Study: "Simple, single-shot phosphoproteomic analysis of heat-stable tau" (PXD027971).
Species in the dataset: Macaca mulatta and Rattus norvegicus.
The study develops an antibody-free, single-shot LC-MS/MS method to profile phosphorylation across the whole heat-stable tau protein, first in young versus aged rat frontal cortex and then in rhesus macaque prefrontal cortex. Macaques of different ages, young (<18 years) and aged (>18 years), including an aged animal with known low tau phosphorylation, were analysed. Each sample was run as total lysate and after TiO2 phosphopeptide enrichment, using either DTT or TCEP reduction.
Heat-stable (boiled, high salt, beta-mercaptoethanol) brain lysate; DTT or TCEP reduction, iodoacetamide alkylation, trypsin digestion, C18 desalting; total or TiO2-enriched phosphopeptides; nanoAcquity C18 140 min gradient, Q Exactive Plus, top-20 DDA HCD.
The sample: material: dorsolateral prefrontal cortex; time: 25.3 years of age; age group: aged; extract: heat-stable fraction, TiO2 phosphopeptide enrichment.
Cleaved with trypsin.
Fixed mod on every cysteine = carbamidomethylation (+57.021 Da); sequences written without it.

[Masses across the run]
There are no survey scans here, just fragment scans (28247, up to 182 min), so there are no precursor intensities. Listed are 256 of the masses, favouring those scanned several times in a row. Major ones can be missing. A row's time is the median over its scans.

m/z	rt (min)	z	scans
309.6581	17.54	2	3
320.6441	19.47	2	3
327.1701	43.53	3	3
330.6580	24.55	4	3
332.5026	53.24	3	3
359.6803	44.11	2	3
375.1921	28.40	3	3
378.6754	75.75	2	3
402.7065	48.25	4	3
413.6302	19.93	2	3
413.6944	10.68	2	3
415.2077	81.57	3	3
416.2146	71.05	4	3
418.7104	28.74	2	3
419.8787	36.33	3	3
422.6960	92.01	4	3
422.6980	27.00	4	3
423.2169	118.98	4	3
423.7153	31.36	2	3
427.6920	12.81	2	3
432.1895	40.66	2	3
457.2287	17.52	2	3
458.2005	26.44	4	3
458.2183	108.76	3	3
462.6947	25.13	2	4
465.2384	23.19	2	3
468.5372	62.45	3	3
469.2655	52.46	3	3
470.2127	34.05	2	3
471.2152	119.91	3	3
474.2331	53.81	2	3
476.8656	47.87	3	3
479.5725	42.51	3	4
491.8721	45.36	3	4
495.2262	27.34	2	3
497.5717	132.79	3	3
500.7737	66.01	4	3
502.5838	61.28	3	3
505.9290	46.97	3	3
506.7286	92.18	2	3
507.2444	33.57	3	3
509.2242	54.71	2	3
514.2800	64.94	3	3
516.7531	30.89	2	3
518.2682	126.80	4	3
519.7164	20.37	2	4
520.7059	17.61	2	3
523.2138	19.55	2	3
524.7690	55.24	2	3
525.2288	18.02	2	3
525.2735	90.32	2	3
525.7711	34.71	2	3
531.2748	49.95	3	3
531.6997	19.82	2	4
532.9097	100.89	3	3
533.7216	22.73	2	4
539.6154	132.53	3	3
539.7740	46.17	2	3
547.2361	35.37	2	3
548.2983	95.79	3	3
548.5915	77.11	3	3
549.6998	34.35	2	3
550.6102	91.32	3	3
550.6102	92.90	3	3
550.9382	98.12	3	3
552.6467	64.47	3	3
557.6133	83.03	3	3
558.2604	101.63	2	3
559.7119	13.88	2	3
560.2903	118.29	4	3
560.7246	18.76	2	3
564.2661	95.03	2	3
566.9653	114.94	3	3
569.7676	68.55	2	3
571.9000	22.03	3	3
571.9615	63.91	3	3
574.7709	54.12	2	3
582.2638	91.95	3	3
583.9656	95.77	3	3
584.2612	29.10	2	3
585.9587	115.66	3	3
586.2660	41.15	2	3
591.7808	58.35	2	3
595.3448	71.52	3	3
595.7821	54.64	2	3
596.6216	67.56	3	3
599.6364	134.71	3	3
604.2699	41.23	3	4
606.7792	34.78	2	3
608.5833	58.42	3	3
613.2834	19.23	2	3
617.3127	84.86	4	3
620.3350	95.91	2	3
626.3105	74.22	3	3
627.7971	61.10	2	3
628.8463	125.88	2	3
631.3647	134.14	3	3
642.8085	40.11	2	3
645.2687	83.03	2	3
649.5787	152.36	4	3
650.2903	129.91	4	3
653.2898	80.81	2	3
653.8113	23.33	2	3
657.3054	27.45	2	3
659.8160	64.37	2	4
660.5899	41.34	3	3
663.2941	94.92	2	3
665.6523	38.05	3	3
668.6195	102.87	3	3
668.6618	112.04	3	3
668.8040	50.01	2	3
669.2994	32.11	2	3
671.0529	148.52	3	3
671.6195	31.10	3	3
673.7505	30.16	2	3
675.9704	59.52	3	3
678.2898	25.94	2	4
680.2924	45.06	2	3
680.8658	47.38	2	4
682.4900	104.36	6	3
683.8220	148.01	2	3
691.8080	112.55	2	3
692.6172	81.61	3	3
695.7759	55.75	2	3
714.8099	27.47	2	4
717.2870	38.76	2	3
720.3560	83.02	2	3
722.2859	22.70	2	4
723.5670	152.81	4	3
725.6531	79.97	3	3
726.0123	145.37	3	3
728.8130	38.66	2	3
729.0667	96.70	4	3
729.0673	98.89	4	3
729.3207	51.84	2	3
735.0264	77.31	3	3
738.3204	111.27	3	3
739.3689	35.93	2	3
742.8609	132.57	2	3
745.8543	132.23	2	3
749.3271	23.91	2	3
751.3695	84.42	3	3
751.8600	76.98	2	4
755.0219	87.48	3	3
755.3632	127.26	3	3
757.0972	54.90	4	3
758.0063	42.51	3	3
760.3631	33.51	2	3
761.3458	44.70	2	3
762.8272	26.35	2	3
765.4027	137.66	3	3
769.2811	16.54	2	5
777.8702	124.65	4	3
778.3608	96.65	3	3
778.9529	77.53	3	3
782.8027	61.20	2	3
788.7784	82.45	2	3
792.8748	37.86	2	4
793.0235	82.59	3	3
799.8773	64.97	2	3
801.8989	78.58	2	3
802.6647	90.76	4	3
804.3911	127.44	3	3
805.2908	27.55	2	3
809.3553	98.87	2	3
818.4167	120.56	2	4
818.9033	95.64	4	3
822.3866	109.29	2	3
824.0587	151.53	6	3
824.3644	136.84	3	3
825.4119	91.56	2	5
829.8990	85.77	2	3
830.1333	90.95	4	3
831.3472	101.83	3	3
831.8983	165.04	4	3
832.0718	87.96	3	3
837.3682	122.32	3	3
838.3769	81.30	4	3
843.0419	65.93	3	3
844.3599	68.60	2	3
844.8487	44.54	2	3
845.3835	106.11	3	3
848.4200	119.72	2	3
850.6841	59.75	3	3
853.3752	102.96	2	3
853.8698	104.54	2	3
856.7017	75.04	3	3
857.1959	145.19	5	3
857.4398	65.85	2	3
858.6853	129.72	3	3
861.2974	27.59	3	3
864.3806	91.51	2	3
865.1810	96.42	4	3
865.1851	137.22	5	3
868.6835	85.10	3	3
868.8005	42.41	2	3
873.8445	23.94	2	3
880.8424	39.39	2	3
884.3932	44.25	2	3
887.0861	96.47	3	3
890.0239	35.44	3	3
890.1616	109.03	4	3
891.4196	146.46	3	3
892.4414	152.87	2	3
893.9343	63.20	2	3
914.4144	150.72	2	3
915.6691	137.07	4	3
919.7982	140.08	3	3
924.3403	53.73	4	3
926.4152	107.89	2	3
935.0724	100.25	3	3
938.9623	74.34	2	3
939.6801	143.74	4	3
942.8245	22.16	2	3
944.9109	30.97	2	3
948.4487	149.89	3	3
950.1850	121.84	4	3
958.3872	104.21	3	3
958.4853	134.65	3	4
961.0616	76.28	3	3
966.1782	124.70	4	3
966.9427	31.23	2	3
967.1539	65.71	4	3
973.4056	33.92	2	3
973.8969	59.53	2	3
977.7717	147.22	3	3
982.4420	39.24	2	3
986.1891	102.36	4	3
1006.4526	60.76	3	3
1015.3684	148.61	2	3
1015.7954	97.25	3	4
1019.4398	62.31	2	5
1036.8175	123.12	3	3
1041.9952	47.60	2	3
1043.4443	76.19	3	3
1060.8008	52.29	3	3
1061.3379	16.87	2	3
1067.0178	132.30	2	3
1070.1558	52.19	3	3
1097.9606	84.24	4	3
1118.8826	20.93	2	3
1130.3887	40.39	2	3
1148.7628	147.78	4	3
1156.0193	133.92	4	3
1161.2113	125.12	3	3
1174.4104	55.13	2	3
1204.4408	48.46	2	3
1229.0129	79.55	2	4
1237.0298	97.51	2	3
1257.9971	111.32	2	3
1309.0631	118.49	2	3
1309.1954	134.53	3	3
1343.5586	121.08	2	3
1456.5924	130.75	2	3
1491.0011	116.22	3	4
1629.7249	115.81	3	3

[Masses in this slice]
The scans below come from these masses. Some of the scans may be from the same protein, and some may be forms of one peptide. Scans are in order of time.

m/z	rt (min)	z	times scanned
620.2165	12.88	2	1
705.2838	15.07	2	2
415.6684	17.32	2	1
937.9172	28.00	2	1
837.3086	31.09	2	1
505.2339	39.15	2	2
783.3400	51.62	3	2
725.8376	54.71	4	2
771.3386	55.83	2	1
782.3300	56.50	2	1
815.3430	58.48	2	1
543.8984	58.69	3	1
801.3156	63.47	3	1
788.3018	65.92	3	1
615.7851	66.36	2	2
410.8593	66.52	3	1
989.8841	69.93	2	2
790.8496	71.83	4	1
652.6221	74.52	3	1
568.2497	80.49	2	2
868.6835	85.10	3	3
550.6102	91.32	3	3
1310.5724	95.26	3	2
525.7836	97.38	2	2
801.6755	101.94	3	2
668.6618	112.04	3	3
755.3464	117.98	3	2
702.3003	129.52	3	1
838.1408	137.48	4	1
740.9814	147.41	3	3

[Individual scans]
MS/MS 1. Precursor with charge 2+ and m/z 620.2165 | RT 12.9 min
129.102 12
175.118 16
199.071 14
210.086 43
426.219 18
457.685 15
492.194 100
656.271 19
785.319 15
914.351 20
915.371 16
Candidate: ASS[Phospho]EEDDHNR
P(correct): 90%
Also possible: AS[Phospho]SEEDDHNR (confidence 5%)
The fragments leave the site open.
From: Ankyrin-3 (EGK_19834, G7N2F0)
Fragment matches (top candidate): y1 175.12, y3 426.22, y7++ 457.69, y8-H3PO4++ 492.19, y5 656.27, y6 785.32, y7 914.35

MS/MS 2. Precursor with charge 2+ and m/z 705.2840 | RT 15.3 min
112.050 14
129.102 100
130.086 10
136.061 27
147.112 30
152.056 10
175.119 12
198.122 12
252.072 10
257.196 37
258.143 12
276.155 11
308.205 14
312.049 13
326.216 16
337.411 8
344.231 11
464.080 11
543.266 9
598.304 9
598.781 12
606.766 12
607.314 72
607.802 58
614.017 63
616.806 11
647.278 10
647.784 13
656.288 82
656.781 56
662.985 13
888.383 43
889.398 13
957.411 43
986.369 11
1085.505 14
Candidate: KKS[Phospho]PS[Phospho]ESTEEK
P(correct): 35%
Also possible: KKS[Phospho]PSES[Phospho]TEEK (confidence 35%); KKS[Phospho]PSEST[Phospho]EEK (confidence 15%)
The fragments leave the site open.
From: Pleckstrin and Sec7 domain containing 3 (PSD3, A0A5F7ZP33)
Fragment matches (top candidate): y1-H2O 129.10, y1-NH3 130.09, y1 147.11, b2 257.20, y2-H2O 258.14, y2 276.16, b3-H3PO4 326.22, parent-H3PO4++ 656.29, y8-H3PO4 888.38, y8 986.37

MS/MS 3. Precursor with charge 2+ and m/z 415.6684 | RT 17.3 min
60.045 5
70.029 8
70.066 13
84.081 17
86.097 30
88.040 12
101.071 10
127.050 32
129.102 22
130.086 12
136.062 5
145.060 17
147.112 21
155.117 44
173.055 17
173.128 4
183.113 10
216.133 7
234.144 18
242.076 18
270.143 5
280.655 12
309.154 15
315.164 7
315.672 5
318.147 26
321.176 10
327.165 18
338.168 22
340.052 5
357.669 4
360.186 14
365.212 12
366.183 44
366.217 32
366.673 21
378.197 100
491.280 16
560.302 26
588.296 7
Candidate: GDS[Phospho]IGSSK
P(correct): 99%
From: R3H domain containing 2 (R3HDM2, A0A1D5QDH9)
Fragment matches: imm. S 60.05, imm. K-NH3 84.08, imm. L/I 86.10, imm. D 88.04, y1-H2O 129.10, y1-NH3 130.09, a2 145.06, y1 147.11, b2 173.06, y2-H2O 216.13, y2 234.14, b3-H3PO4 242.08, y6-H3PO4++ 280.66, y3 321.18, y7-H3PO4++ 338.17, b3 340.05, y4-H2O 360.19, y4 378.20, y5 491.28, y6-H3PO4 560.30

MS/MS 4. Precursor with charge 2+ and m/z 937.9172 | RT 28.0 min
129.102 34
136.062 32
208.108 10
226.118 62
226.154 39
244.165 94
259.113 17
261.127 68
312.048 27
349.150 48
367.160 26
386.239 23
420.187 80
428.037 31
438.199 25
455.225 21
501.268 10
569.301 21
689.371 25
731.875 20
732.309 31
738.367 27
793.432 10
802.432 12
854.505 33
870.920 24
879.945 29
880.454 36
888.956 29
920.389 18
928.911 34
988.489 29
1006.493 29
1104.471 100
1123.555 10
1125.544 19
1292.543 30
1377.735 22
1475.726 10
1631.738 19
Candidate: QPASAQSTPSTSPHSS[Phospho]PK
P(correct): 80%
Also possible: QPASAQSTPSTSPHS[Phospho]SPK (confidence 10%)
The fragments leave the site open.
From: Putative monooxygenase p33MONOX (KIAA1191, A0A1D5QAK4)
Fragment matches (top candidate): y1-H2O 129.10, b2-H2O 208.11, b2 226.12, y2-H2O 226.15, y2 244.17, b4-NH3 367.16, b5-NH3 438.20, b5 455.23, y6 732.31, y8 920.39, parent-H2O++ 928.91, y10-H3PO4 1006.49, y10 1104.47, y12 1292.54

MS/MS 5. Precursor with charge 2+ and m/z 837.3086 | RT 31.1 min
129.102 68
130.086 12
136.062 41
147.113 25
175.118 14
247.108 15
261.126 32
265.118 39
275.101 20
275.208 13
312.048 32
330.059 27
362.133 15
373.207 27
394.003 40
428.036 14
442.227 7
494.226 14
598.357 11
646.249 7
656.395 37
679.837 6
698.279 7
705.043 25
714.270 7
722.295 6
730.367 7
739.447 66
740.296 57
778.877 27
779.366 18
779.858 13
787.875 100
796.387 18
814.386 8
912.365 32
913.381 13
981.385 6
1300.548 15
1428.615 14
Candidate: EYSSQS[Phospho]PTSSS[Phospho]PEK
P(correct): 75%
Also possible: anything else (confidence 25%)
From: Ankyrin-3 (EGK_19834, G7N2F0), if the peptide is right
Fragment matches: y1-H2O 129.10, y1-NH3 130.09, y1 147.11, a2 265.12, b2-H2O 275.10, b3-H2O 362.13, y3 373.21, y4-H3PO4 442.23, y6 714.27, y8-H3PO4 814.39, y8 912.37, y9-H3PO4 981.39

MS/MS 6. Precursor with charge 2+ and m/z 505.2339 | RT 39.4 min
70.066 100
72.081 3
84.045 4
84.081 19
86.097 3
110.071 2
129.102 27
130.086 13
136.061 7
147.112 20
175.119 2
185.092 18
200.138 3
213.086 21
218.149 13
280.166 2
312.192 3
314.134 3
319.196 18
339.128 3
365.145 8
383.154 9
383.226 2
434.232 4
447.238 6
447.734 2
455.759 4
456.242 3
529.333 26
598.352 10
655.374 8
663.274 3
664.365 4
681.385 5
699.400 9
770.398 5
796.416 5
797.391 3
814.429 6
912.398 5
Candidate: PDTS[Phospho]PITAK
P(correct): 99%
From: Pleckstrin and Sec7 domain containing 3 (PSD3, A0A5F7ZP33)
Fragment matches: imm. P 70.07, imm. K-NH3 84.08, imm. L/I 86.10, y1-H2O 129.10, y1-NH3 130.09, y1 147.11, a2 185.09, y2-H2O 200.14, b2 213.09, y2 218.15, int. PIT 312.19, b3 314.13, y3 319.20, b4-H3PO4 383.15, int. PITA 383.23, parent-H3PO4++ 456.24, y5 529.33, y6-H3PO4 598.35, y7-H3PO4 699.40, y8-H3PO4 814.43, y8 912.40

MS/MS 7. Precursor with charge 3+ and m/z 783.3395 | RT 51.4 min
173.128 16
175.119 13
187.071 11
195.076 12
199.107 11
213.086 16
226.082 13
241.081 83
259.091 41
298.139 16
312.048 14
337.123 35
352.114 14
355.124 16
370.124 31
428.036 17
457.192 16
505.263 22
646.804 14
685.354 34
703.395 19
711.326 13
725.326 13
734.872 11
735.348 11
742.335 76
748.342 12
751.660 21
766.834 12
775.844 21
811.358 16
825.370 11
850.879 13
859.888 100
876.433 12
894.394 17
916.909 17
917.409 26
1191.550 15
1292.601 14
Candidate: QEEENPAEETGEEKQDTQEK
P(correct): 99%
From: Alpha-endosulfine (ENSA, A0A1D5QWW1)
Fragment matches: int. GE 187.07, b2-NH3 241.08, int. EE 259.09, int. PAE 298.14, b3-NH3 370.12, y4 505.26, y11++ 646.80, y12++ 711.33, y6 748.34, y13-H2O++ 766.83, y13++ 775.84, y14++ 811.36, y15-H2O++ 850.88, y15++ 859.89, y7 876.43, y16++ 916.91, y16++ iso1 917.41, y10 1191.55, y11 1292.60

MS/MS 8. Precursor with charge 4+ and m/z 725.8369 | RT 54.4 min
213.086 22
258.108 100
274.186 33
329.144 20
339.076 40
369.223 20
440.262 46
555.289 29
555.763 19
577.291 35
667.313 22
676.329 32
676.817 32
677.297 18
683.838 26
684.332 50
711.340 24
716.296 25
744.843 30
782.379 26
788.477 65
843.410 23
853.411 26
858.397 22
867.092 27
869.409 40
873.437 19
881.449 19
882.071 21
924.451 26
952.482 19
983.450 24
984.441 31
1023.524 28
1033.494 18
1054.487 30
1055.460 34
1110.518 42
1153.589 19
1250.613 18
Candidate: not identified

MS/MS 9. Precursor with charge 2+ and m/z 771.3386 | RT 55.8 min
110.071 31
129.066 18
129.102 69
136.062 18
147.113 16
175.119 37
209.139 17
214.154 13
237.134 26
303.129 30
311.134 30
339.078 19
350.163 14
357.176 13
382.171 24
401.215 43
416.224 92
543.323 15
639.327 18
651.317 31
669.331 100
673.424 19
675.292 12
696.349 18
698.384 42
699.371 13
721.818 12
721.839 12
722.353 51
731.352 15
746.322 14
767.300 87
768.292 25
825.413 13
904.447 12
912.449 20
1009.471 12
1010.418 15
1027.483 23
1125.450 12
Candidate: [Gln->pyro-Glu]-QQAAASHS[Phospho]PSLPER
P(correct): 50%
Also possible: [Gln->pyro-Glu]-QQAAAS[Phospho]HSPSLPER (confidence 30%); anything else (confidence 20%)
The fragments leave the site open.
From: Ankyrin-3 (EGK_19834, G7N2F0)
Fragment matches (top candidate): imm. H 110.07, y1 175.12, b3 311.13, b4 382.17, y3 401.22, y6 698.38, parent-H3PO4++ 722.35, b8-H3PO4 746.32
Further peaks fit a co-eluting peptide: SSQLDSGVPS[Phospho]SPGSR (2+), giving b3 303.13, y4 416.22, b7 675.29, b11 1125.45

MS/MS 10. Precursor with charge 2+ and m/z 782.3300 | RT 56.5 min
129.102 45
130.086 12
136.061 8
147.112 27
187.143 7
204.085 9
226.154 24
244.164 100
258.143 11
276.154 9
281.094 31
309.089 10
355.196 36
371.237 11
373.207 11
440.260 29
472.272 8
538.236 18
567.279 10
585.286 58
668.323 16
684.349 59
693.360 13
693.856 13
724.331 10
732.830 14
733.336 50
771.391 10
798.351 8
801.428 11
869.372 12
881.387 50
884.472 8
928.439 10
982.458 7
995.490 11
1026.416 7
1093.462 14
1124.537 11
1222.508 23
Candidate: TIRS[Phospho]PYT[Phospho]PDEPK
P(correct): 98%
From: Amyloid beta A4 protein-binding family A member 1 (APBA1, H9FTT1)
Fragment matches: y1-H2O 129.10, y1-NH3 130.09, y1 147.11, a2 187.14, y2-H2O 226.15, y2 244.16, y3-H2O 355.20, b3 371.24, y3 373.21, b4-H3PO4 440.26, b4 538.24, y5-H2O 567.28, y5 585.29, y6-H3PO4 668.32, parent-H3PO4++ 733.34, b6 798.35, b7-H3PO4 881.39, y8-H3PO4 928.44, y8 1026.42, b9-H3PO4 1093.46, b10-H3PO4 1222.51

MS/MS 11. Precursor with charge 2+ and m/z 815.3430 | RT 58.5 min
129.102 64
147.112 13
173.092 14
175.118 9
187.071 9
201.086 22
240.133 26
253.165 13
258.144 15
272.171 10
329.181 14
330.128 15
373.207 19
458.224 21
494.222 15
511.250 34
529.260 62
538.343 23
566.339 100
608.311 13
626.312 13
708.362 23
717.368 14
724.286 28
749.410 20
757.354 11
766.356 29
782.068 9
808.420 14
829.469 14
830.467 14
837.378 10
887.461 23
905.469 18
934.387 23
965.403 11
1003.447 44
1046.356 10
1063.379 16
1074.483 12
Candidate: AEEKAPS[Phospho]LPSS[Phospho]PEK
P(correct): 65%
Also possible: AEEKAPSLPS[Phospho]S[Phospho]PEK (confidence 20%); AEEKAPS[Phospho]LPS[Phospho]SPEK (confidence 15%)
The fragments leave the site open.
From: Ankyrin-3 (EGK_19834, G7N2F0)
Fragment matches (top candidate): y1-H2O 129.10, y1 147.11, a2 173.09, b2 201.09, y2-H2O 258.14, int. EKA 329.18, b3 330.13, y3 373.21, b4 458.22, b5-H2O 511.25, b5 529.26, b6 626.31, y6 724.29, parent-H3PO4++ 766.36, b8-H3PO4 808.42, y7 837.38, b9-H3PO4 905.47, b9 1003.45, y10-H3PO4 1074.48

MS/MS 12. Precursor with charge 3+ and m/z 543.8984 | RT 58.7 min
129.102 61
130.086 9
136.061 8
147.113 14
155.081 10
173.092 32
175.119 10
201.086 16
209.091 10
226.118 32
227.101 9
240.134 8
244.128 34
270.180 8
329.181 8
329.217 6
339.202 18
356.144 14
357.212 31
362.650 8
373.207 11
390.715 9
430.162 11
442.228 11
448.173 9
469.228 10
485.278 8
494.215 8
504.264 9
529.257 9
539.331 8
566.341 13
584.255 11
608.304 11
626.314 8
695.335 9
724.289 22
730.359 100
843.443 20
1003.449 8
Candidate: AEEKAPS[Phospho]LPSS[Phospho]PEK
P(correct): 90%
Also possible: AEEKAPS[Phospho]LPS[Phospho]SPEK (confidence 5%)
The fragments leave the site open.
From: Ankyrin-3 (EGK_19834, G7N2F0)
Fragment matches (top candidate): y1-H2O 129.10, y1-NH3 130.09, y1 147.11, a2 173.09, b2 201.09, int. EKA 329.18, y6++ 362.65, y3 373.21, y4-H3PO4 442.23, b5 529.26, b6-H2O 608.30, b6 626.31, b7-H3PO4 695.34, y6 724.29, b9 1003.45
Further peaks fit a co-eluting peptide: DKIPEEIDK (2+), giving b2 244.13, b3 357.21, y4 504.26, y6 730.36, y7 843.44

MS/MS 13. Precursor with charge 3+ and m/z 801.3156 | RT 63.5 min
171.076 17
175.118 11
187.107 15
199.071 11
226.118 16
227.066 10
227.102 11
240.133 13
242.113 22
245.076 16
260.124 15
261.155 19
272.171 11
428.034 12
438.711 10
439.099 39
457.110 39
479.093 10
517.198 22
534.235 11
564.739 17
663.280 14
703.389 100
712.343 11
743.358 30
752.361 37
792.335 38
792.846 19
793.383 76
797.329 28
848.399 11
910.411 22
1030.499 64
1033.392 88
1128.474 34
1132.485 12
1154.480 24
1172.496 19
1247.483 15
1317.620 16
Candidate: ESEDKPEIEDVGS[Phospho]DEEEEEK
P(correct): 90%
From: Heat shock protein 90 alpha family class A member 1 (HSP90AA1, A0A5F8ARZ4)
Fragment matches: b2-H2O 199.07, y9-H3PO4++ 517.20, y4 534.24, y5 663.28, y6 792.34, b7-H2O 797.33, b8-H2O 910.41, y9-H3PO4 1033.39, y10-H3PO4 1132.49, b10-H2O 1154.48, b10 1172.50, y11-H3PO4 1247.48

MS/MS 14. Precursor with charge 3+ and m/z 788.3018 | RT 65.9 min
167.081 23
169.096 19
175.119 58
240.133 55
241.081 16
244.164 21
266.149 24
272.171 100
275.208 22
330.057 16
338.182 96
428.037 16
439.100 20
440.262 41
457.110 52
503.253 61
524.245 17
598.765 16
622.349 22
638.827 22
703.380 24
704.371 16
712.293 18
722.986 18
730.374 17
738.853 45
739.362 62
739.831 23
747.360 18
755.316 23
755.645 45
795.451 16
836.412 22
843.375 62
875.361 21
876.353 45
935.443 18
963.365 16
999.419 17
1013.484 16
Candidate: unknown

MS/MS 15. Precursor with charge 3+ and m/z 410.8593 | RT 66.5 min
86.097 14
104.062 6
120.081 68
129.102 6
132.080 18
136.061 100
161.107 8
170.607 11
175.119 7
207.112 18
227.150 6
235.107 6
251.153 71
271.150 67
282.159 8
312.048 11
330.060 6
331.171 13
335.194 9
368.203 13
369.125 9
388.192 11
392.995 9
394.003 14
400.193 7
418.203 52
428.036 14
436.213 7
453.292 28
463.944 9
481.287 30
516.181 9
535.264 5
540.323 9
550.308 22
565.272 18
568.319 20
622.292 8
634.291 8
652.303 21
Candidate: RGGPISFSSS[Phospho]R
P(correct): 65%
Also possible: RGGPISFSS[Phospho]SR (confidence 25%)
The fragments leave the site open.
From: Myosin-10 (MYH10, A0A5F7ZJP4)
Fragment matches (top candidate): imm. L/I 86.10, imm. F 120.08, y1 175.12, int. SF-CO 207.11, int. SF 235.11, b3 271.15, y3-H3PO4 331.17, b4 368.20, y4-H3PO4 418.20, a5 453.29, b5 481.29, y4 516.18, a6 540.32, b6-H2O 550.31, y5-H3PO4 565.27, b6 568.32, y6-H3PO4 652.30

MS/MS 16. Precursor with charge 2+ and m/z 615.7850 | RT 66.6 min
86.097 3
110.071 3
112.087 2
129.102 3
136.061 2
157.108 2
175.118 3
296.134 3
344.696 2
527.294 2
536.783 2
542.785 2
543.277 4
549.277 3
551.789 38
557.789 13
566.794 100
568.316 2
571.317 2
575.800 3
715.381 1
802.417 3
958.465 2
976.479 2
Candidate: RGGPISFSS[Phospho]SR
P(correct): 50%
Also possible: RGGPISFSSS[Phospho]R (confidence 45%)
The fragments leave the site open.
From: Myosin-10 (MYH10, A0A5F7ZJP4)
Fragment matches (top candidate): imm. L/I 86.10, imm. R-NH3 112.09, y1-H2O 157.11, y1 175.12, parent-H3PO4++ 566.79, b6 568.32, b7 715.38, b8 802.42, b10-H3PO4 958.47, y10-H3PO4 976.48

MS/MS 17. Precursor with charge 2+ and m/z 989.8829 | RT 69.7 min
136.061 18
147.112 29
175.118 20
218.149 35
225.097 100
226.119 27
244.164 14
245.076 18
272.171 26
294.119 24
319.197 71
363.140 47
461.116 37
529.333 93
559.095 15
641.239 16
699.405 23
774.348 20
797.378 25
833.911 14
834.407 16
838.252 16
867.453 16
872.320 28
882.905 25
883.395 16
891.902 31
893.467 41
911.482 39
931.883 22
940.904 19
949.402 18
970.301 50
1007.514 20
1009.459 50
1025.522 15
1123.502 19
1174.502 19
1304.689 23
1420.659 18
Against scan 6, the neutral mass is about 969.30 Da heavier. Shared peaks include that scan's y1, y2, y3 and y5.
Candidate: SHS[Phospho]S[Phospho]PSLNPDTS[Phospho]PITAK
P(correct): 85%
Also possible: SHS[Phospho]S[Phospho]PSLNPDT[Phospho]SPITAK (confidence 10%)
The fragments leave the site open.
From: Pleckstrin and Sec7 domain containing 3 (PSD3, A0A5F7ZP33)
Fragment matches (top candidate): y1 147.11, y2 218.15, b2 225.10, b3-H3PO4 294.12, y3 319.20, b4-H3PO4 461.12, y5 529.33, b4 559.10, y7-H3PO4 699.41, y7 797.38, b7-H2O 838.25, b8-H3PO4 872.32, y9-H3PO4 911.48, b8 970.30, y9 1009.46, y10-H3PO4 1025.52, y10 1123.50, y13 1420.66

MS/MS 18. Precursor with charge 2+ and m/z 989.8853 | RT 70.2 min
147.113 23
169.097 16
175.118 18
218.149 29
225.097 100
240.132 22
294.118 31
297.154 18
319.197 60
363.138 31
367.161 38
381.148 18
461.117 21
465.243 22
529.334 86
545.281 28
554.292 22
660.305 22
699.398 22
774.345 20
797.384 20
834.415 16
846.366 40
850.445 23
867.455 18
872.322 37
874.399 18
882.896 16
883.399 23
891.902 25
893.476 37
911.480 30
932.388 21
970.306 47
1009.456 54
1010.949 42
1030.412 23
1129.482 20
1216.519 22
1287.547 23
Candidate: SHS[Phospho]S[Phospho]PSLNPDTS[Phospho]PITAK
P(correct): 35%
Also possible: SHSS[Phospho]PS[Phospho]LNPDTS[Phospho]PITAK (confidence 25%); SHS[Phospho]SPS[Phospho]LNPDTS[Phospho]PITAK (confidence 20%); anything else (confidence 20%)
The fragments leave the site open.
From: Pleckstrin and Sec7 domain containing 3 (PSD3, A0A5F7ZP33)
Fragment matches (top candidate): y1 147.11, y2 218.15, b2 225.10, b3-H3PO4 294.12, y3 319.20, b4-H3PO4 461.12, y5 529.33, y7-H3PO4 699.40, y7 797.38, b8-H3PO4 872.32, y9-H3PO4 911.48, b8 970.31, y9 1009.46

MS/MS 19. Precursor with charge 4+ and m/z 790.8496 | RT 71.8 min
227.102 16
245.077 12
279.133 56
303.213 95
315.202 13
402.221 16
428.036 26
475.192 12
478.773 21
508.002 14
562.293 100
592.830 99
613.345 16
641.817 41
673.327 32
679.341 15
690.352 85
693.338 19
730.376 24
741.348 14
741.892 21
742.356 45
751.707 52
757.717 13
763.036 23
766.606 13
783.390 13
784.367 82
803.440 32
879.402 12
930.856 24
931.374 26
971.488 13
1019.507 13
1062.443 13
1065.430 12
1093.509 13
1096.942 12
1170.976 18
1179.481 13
Candidate: LDVS[Phospho]HSDTEESVTDHAGPPSSELQGSDKR
P(correct): 30%
Also possible: LDVSHS[Phospho]DTEESVTDHAGPPSSELQGSDKR (confidence 25%); LDVSHSDTEES[Phospho]VTDHAGPPSSELQGSDKR (confidence 15%); LDVSHSDT[Phospho]EESVTDHAGPPSSELQGSDKR (confidence 10%); anything else (confidence 20%)
The fragments leave the site open.
From: Ankyrin-3 (EGK_19834, G7N2F0), if the peptide is right
Fragment matches (top candidate): y2 303.21, y7++ 402.22, y5 562.29, y12-H2O++ 641.82, y6-NH3 673.33, y13++ 679.34, y6 690.35, y15++ 783.39, y7 803.44, b17++ 930.86, y9 1019.51, b20-H2O++ 1062.44, b22++ 1179.48

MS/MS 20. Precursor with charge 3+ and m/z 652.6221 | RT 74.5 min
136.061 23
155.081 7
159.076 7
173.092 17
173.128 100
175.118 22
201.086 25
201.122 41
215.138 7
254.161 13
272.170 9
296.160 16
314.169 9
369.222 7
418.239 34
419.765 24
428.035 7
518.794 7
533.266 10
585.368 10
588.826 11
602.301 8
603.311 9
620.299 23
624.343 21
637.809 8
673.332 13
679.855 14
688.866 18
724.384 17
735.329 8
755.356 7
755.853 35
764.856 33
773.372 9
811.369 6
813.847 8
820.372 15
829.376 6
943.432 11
Candidate: SLEPRPWS[Phospho]STDSDGSVR
P(correct): 45%
Also possible: SLEPRPWSS[Phospho]TDSDGSVR (confidence 35%); SLEPRPWSST[Phospho]DSDGSVR (confidence 10%)
The fragments leave the site open.
From: R3H domain containing 2 (R3HDM2, A0A1D5QDH9)
Fragment matches (top candidate): a2 173.13, y1 175.12, b2 201.12, int. PR 254.16, y4 418.24, y5 533.27, y6 620.30, y7 735.33, y14-H3PO4++ 764.86, y14++ 813.85, y15-H3PO4++ 829.38

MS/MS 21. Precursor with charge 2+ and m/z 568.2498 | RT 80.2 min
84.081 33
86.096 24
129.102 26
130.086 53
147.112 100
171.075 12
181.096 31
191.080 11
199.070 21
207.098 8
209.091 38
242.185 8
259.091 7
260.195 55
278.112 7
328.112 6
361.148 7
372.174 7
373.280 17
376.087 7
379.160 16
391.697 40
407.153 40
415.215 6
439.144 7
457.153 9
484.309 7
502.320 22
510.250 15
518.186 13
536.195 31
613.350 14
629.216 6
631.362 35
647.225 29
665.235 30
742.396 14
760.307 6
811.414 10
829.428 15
Candidate: [Gln->pyro-Glu]-QPS[Phospho]EEEIIK
P(correct): 99%
From: Astrocytic phosphoprotein PEA-15 (Pea15, Q5U318, Rattus norvegicus)
Fragment matches: imm. K-NH3 84.08, imm. L/I 86.10, y1-H2O 129.10, y1-NH3 130.09, y1 147.11, a2 181.10, b2-H2O 191.08, b2 209.09, y2-H2O 242.19, int. EE 259.09, y2 260.20, b3-H3PO4 278.11, int. EEI 372.17, y3 373.28, b3 376.09, b4-H3PO4 407.15, y7-H3PO4++ 415.22, y4-H2O 484.31, y4 502.32, b5-H3PO4 536.20, y5-H2O 613.35, y5 631.36, b6-H3PO4 665.24, y6-H2O 742.40, y7-H3PO4 829.43

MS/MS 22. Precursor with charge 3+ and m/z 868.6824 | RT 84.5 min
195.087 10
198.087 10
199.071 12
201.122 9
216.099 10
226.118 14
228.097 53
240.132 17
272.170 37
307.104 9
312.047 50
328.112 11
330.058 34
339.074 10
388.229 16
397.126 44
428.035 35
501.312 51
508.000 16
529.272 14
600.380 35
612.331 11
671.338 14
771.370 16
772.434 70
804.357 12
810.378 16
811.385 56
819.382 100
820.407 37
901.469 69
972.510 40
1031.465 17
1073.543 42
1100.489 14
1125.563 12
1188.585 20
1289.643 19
Candidate: S[Phospho]ASTES[Phospho]GFHNHTDTAEGDVLAAAR
P(correct): 30%
Also possible: SAS[Phospho]TES[Phospho]GFHNHTDTAEGDVLAAAR (confidence 25%); S[Phospho]AST[Phospho]ESGFHNHTDTAEGDVLAAAR (confidence 10%); SAS[Phospho]T[Phospho]ESGFHNHTDTAEGDVLAAAR (confidence 5%); anything else (confidence 30%)
The fragments leave the site open.
From: Amyloid beta A4 protein-binding family A member 1 (APBA1, H9FTT1), if the peptide is right
Fragment matches (top candidate): b3-H3PO4 228.10, y4 388.23, y5 501.31, y6 600.38, y8 772.43, y9 901.47, y10 972.51, y11 1073.54, y12 1188.59, y13 1289.64

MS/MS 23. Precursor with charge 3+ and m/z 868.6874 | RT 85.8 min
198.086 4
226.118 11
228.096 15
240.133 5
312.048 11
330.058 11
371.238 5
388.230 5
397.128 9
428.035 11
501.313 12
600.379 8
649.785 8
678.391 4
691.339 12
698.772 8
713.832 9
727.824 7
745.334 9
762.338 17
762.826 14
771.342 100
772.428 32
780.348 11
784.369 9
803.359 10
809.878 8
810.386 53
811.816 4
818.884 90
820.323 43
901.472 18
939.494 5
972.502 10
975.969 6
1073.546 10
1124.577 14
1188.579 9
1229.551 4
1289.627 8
Candidate: S[Phospho]ASTES[Phospho]GFHNHTDTAEGDVLAAAR
P(correct): 40%
Also possible: S[Phospho]AST[Phospho]ESGFHNHTDTAEGDVLAAAR (confidence 15%); SAS[Phospho]TES[Phospho]GFHNHTDTAEGDVLAAAR (confidence 15%); SAS[Phospho]T[Phospho]ESGFHNHTDTAEGDVLAAAR (confidence 5%); anything else (confidence 25%)
The fragments leave the site open.
From: Amyloid beta A4 protein-binding family A member 1 (APBA1, H9FTT1), if the peptide is right
Fragment matches (top candidate): b3-H3PO4 228.10, y4 388.23, y5 501.31, y6 600.38, y8 772.43, y9 901.47, y10 972.50, y11 1073.55, y12 1188.58, y13 1289.63

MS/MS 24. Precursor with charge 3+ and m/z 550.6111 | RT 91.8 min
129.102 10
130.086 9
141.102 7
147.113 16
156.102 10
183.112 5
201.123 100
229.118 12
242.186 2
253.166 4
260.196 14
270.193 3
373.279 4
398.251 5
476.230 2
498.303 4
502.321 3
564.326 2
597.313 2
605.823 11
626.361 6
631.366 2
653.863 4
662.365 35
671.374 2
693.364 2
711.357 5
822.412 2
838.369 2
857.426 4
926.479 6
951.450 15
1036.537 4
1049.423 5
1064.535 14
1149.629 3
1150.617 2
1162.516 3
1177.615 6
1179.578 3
Against scan 21, the neutral mass is about 514.33 Da heavier. Shared peaks include that scan's y1, y2, y3, y4 and y5.
Candidate: DIIRQPS[Phospho]EEEIIK
P(correct): 99%
From: Astrocytic phosphoprotein PEA-15 (Pea15, Q5U318, Rattus norvegicus)
Fragment matches: y1-H2O 129.10, y1-NH3 130.09, y1 147.11, a2 201.12, b2 229.12, y2-H2O 242.19, y2 260.20, int. IR 270.19, y3 373.28, int. IRQ 398.25, b4 498.30, y4 502.32, y10-H3PO4++ 605.82, b5 626.36, y5 631.37, y11-H3PO4++ 662.37, y11++ 711.36, y8-H3PO4 926.48

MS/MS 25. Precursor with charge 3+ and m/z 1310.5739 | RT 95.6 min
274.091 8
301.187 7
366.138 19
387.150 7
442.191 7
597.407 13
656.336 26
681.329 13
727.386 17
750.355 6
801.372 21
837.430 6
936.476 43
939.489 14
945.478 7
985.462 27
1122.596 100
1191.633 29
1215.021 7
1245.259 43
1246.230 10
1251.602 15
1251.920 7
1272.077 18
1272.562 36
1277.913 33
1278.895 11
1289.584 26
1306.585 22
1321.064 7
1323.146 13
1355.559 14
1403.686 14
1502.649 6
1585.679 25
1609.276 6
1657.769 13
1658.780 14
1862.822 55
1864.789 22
Candidate: AAEDMPEAEQDLERPPT[Phospho]PTGGRPDS[Phospho]PGLQAPAGQQR
P(correct): 90%
From: Amyloid beta A4 protein-binding family A member 1 (APBA1, H9FTT1)
Fragment matches: b4 387.15, y6 656.34, y7 727.39, y17-H3PO4++ 837.43, y19-H3PO4++ 936.48, y19++ 985.46, y11 1122.60, y12-H3PO4 1191.63, b22++ 1215.02, b24-H3PO4++ 1272.08, y12-NH3 1272.56, parent-H3PO4+++ 1277.91, y12 1289.58, y24-H2O++ 1306.59, b24++ 1321.06, y25-H3PO4++ 1323.15, b25-H3PO4++ 1355.56, y14-H3PO4 1403.69, b14 1585.68, y30-H3PO4++ 1609.28, y15 1657.77, y15 iso1 1658.78, b17-H3PO4 1862.82

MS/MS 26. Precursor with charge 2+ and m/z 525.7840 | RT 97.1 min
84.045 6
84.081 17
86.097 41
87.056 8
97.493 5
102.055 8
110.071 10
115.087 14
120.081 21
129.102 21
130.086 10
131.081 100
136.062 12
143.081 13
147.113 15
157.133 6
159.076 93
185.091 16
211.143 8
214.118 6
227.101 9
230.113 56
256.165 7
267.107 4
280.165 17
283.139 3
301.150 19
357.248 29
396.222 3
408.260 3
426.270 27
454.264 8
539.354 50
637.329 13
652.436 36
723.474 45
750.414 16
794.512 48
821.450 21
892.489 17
Candidate: SAAALLS[Phospho]PIK
P(correct): 99%
From: Ankyrin-3 (EGK_19834, G7N2F0)
Fragment matches: imm. K-NH3 84.08, imm. L/I 86.10, int. AA-CO 115.09, y1-H2O 129.10, y1-NH3 130.09, a2 131.08, int. AA 143.08, y1 147.11, b2 159.08, int. PI 211.14, int. AAA 214.12, b3 230.11, int. AAL 256.17, b4-H2O 283.14, b4 301.15, y3 357.25, b5-H2O 396.22, y4-H3PO4 426.27, y5-H3PO4 539.35, y5 637.33, y6-H3PO4 652.44, y7-H3PO4 723.47, y6 750.41, y8-H3PO4 794.51, y7 821.45, y8 892.49

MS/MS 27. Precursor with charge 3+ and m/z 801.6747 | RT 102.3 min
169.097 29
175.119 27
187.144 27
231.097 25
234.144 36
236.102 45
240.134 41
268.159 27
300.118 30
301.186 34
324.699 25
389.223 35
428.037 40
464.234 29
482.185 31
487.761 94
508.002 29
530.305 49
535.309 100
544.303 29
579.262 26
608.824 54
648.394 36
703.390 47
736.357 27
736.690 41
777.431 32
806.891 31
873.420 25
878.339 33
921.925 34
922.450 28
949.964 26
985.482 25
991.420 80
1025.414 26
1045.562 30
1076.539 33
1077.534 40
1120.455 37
Candidate: RQLHIEGAS[Phospho]LELS[Phospho]DDDTESK
P(correct): 99%
From: Myosin-10 (MYH10, A0A5F7ZJP4)
Fragment matches: int. TE 231.10, y2 234.14, b4++ 268.16, b5++ 324.70, b6++ 389.22, y4 464.23, b9-H3PO4++ 487.76, b4 535.31, b10-H3PO4++ 544.30, y5 579.26, b11-H3PO4++ 608.82, b5 648.39, b6 777.43, y8-H3PO4 878.34, y9-H3PO4 991.42, y10-H3PO4 1120.46

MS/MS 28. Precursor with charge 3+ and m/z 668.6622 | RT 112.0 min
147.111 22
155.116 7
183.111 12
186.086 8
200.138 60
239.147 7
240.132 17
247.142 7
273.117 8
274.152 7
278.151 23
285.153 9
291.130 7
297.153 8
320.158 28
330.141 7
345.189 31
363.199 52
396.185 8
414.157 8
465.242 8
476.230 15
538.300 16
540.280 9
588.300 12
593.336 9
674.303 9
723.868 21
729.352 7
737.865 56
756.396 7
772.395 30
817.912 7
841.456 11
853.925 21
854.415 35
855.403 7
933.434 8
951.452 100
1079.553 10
Candidate: AKYPS[Phospho]LGQKPGGSDFLMK
P(correct): 99%
From: Alpha-endosulfine (ENSA, A0A1D5QWW1)
Fragment matches: y1 147.11, b2-NH3 183.11, int. GQ 186.09, b2 200.14, y2 278.15, b3-H2O 345.19, b3 363.20, int. PGGSD 414.16, y9++ 476.23, y4 538.30, y10++ 540.28, y14-H3PO4++ 723.87, y15-H3PO4++ 772.40, y16-H3PO4++ 853.93, y9-H2O 933.43, y9 951.45, y10 1079.55

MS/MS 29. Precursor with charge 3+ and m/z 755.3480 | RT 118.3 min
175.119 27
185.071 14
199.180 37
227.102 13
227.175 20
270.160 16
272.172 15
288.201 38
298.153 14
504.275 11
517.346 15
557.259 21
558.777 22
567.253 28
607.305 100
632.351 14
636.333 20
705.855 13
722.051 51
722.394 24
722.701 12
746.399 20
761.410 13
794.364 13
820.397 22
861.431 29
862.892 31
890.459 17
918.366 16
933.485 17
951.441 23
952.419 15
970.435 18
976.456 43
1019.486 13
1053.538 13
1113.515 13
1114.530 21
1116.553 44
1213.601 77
Candidate: LLSQHS[Phospho]IEYHDDELSELR
P(correct): 98%
From: Ankyrin-3 (EGK_19834, G7N2F0)
Fragment matches: y1 175.12, a2 199.18, b2 227.18, y2 288.20, y4 504.28, y9++ 557.26, b9-H2O++ 567.25, y6 746.40, y13-H3PO4++ 794.36, y7 861.43, y14-H3PO4++ 862.89, b8-H3PO4 890.46, b8-H2O 970.44, y8 976.46, b9-H3PO4 1053.54, y9 1113.52

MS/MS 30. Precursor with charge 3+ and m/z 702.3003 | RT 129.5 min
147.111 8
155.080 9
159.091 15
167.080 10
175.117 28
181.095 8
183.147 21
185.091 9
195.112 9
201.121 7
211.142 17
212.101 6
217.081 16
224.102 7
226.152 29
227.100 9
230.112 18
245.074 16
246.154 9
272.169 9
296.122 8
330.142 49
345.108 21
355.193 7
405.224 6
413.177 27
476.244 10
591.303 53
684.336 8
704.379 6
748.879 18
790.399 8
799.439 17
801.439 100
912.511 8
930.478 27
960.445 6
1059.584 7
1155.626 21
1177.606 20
Candidate: S[Phospho]PYT[Phospho]PDEPKEPIWVMR
P(correct): 95%
From: Amyloid beta A4 protein-binding family A member 1 (APBA1, H9FTT1)
Fragment matches: imm. W 159.09, b2-H3PO4 167.08, y1 175.12, int. PI-CO 183.15, int. PI 211.14, int. DE-CO 217.08, int. PK 226.15, int. EP 227.10, int. DE 245.07, b3-H3PO4 330.14, int. EPK 355.19, y3 405.22, y4 591.30, y5 704.38, y12++ 748.88, y13-H3PO4++ 790.40, y6 801.44, y7 930.48, y9 1155.63

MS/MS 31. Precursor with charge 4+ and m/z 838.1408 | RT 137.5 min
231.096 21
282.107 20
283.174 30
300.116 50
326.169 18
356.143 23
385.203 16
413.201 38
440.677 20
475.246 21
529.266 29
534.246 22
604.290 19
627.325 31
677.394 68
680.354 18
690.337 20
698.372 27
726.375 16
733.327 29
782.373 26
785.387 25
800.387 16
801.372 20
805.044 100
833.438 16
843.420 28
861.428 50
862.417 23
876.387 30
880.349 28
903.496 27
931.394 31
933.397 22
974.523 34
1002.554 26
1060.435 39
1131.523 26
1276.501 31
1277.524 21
Candidate: TPDSLIAYIPGKPSPIPEVSEES[Phospho]EEEEQAK
P(correct): 85%
Also possible: anything else (confidence 15%)
From: Ankyrin-3 (EGK_19834, G7N2F0)
Fragment matches: int. PDS-H2O 282.11, int. PGK 283.17, int. PDS 300.12, int. PEV 326.17, int. PDSL 413.20, y4 475.25, y5 604.29, b6 627.33, b7-H2O 680.35, b7 698.37, y6 733.33, a8 833.44, b8-H2O 843.42, b8 861.43, y8-H3PO4 931.39, b9 974.52, y9-H3PO4 1060.44, y11-H3PO4 1276.50

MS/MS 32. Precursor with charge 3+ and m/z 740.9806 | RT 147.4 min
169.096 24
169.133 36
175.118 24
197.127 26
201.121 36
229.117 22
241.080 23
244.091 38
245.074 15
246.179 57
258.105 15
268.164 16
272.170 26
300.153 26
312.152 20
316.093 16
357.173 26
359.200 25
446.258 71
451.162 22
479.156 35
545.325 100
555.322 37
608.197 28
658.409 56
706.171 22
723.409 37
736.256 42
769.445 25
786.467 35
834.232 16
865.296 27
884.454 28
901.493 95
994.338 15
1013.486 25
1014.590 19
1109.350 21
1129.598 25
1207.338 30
Candidate: MDS[Phospho]YEQEEDIDQIVAEVK
P(correct): 99%
From: Amyloid beta A4 protein-binding family A member 1 (APBA1, H9FTT1)
Fragment matches: int. DI-CO 201.12, int. DI 229.12, int. DQ 244.09, int. ED 245.07, y2 246.18, int. EQ 258.11, int. VAE 300.15, b3-H3PO4 316.09, int. IDQ 357.17, y4 446.26, b4-H3PO4 479.16, y5 545.33, b5-H3PO4 608.20, y6 658.41, b5 706.17, b6-H3PO4 736.26, y7-NH3 769.45, y7 786.47, b6 834.23, b7-H3PO4 865.30, y8 901.49, b8-H3PO4 994.34, y10 1129.60, b9 1207.34

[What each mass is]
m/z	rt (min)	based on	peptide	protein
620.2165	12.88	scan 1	ASS[Phospho]EEDDHNR (site uncertain)	Ankyrin-3 (G7N2F0)
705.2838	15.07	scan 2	KKS[Phospho]PS[Phospho]ESTEEK (site uncertain)	PSD3
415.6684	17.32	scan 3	GDS[Phospho]IGSSK	R3HDM2
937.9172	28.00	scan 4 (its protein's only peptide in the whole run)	QPASAQSTPSTSPHSS[Phospho]PK (site uncertain)	Putative monooxygenase p33MONOX (A0A1D5QAK4) (rests on one peptide)
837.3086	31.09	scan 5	EYSSQS[Phospho]PTSSS[Phospho]PEK (uncertain)	Ankyrin-3 (G7N2F0), if the peptide is right
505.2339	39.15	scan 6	PDTS[Phospho]PITAK	PSD3
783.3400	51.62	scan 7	QEEENPAEETGEEKQDTQEK	ENSA
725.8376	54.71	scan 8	unlabelled	-
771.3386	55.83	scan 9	[Gln->pyro-Glu]-QQAAASHS[Phospho]PSLPER (site uncertain)	Ankyrin-3 (G7N2F0)
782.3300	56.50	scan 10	TIRS[Phospho]PYT[Phospho]PDEPK	APBA1
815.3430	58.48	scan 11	AEEKAPS[Phospho]LPSS[Phospho]PEK (site uncertain)	Ankyrin-3 (G7N2F0)
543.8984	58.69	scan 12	AEEKAPS[Phospho]LPSS[Phospho]PEK (site uncertain)	Ankyrin-3 (G7N2F0)
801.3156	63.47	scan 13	ESEDKPEIEDVGS[Phospho]DEEEEEK	HSP90AA1
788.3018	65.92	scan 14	unlabelled	-
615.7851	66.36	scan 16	RGGPISFSS[Phospho]SR (site uncertain)	MYH10
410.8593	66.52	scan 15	RGGPISFSSS[Phospho]R (site uncertain)	MYH10
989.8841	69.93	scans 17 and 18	SHS[Phospho]S[Phospho]PSLNPDTS[Phospho]PITAK (site uncertain)	PSD3
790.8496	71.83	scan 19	LDVS[Phospho]HSDTEESVTDHAGPPSSELQGSDKR (only a guess)	Ankyrin-3 (G7N2F0), if the peptide is right
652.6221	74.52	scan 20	SLEPRPWS[Phospho]STDSDGSVR (site uncertain)	R3HDM2
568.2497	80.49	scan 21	[Gln->pyro-Glu]-QPS[Phospho]EEEIIK	Pea15
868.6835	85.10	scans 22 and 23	S[Phospho]ASTES[Phospho]GFHNHTDTAEGDVLAAAR (only a guess)	APBA1, if the peptide is right
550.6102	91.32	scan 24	DIIRQPS[Phospho]EEEIIK	Pea15
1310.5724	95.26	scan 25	AAEDMPEAEQDLERPPT[Phospho]PTGGRPDS[Phospho]PGLQAPAGQQR	APBA1
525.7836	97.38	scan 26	SAAALLS[Phospho]PIK	Ankyrin-3 (G7N2F0)
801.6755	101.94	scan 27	RQLHIEGAS[Phospho]LELS[Phospho]DDDTESK	MYH10
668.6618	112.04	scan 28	AKYPS[Phospho]LGQKPGGSDFLMK	ENSA
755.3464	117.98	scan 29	LLSQHS[Phospho]IEYHDDELSELR	Ankyrin-3 (G7N2F0)
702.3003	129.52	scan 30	S[Phospho]PYT[Phospho]PDEPKEPIWVMR	APBA1
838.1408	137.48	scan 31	TPDSLIAYIPGKPSPIPEVSEES[Phospho]EEEEQAK	Ankyrin-3 (G7N2F0)
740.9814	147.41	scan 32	MDS[Phospho]YEQEEDIDQIVAEVK	APBA1

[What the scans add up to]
- Scans 1, 9, 11, 12, 26, 29 and 31: 6 peptides of Ankyrin-3 (EGK_19834, G7N2F0). These scans cover residues 1848-1857, 2002-2015, 2223-2232, 2440-2457, 2662-2675 and 3185-3214 of its 4376 residues. Scans 5 and 19 may belong here too.
- Scans 2, 6, 17 and 18: 3 peptides of Pleckstrin and Sec7 domain containing 3 (PSD3, A0A5F7ZP33). These scans cover residues 119-129 and 382-398 of its 421 residues.
- Scans 3 and 20: 2 peptides of R3H domain containing 2 (R3HDM2, A0A1D5QDH9). These scans cover residues 354-370 and 391-398 of its 1043 residues.
- Scans 7 and 28: 2 peptides of Alpha-endosulfine (ENSA, A0A1D5QWW1). These scans cover residues 5-24 and 39-56 of its 159 residues.
- Scans 10, 25, 30 and 32: 4 peptides of Amyloid beta A4 protein-binding family A member 1 (APBA1, H9FTT1). These scans cover residues 262-279, 290-325 and 365-383 of its 838 residues. Scans 22 and 23 may belong here too.
- Scans 15, 16 and 27: 2 peptides of Myosin-10 (MYH10, A0A5F7ZJP4). These scans cover residues 1961-1971 and 1975-1994 of its 2007 residues.
- Scans 21 and 24: 2 peptides of Astrocytic phosphoprotein PEA-15 (Pea15, Q5U318, Rattus norvegicus). These scans cover residues 110-122 of its 130 residues.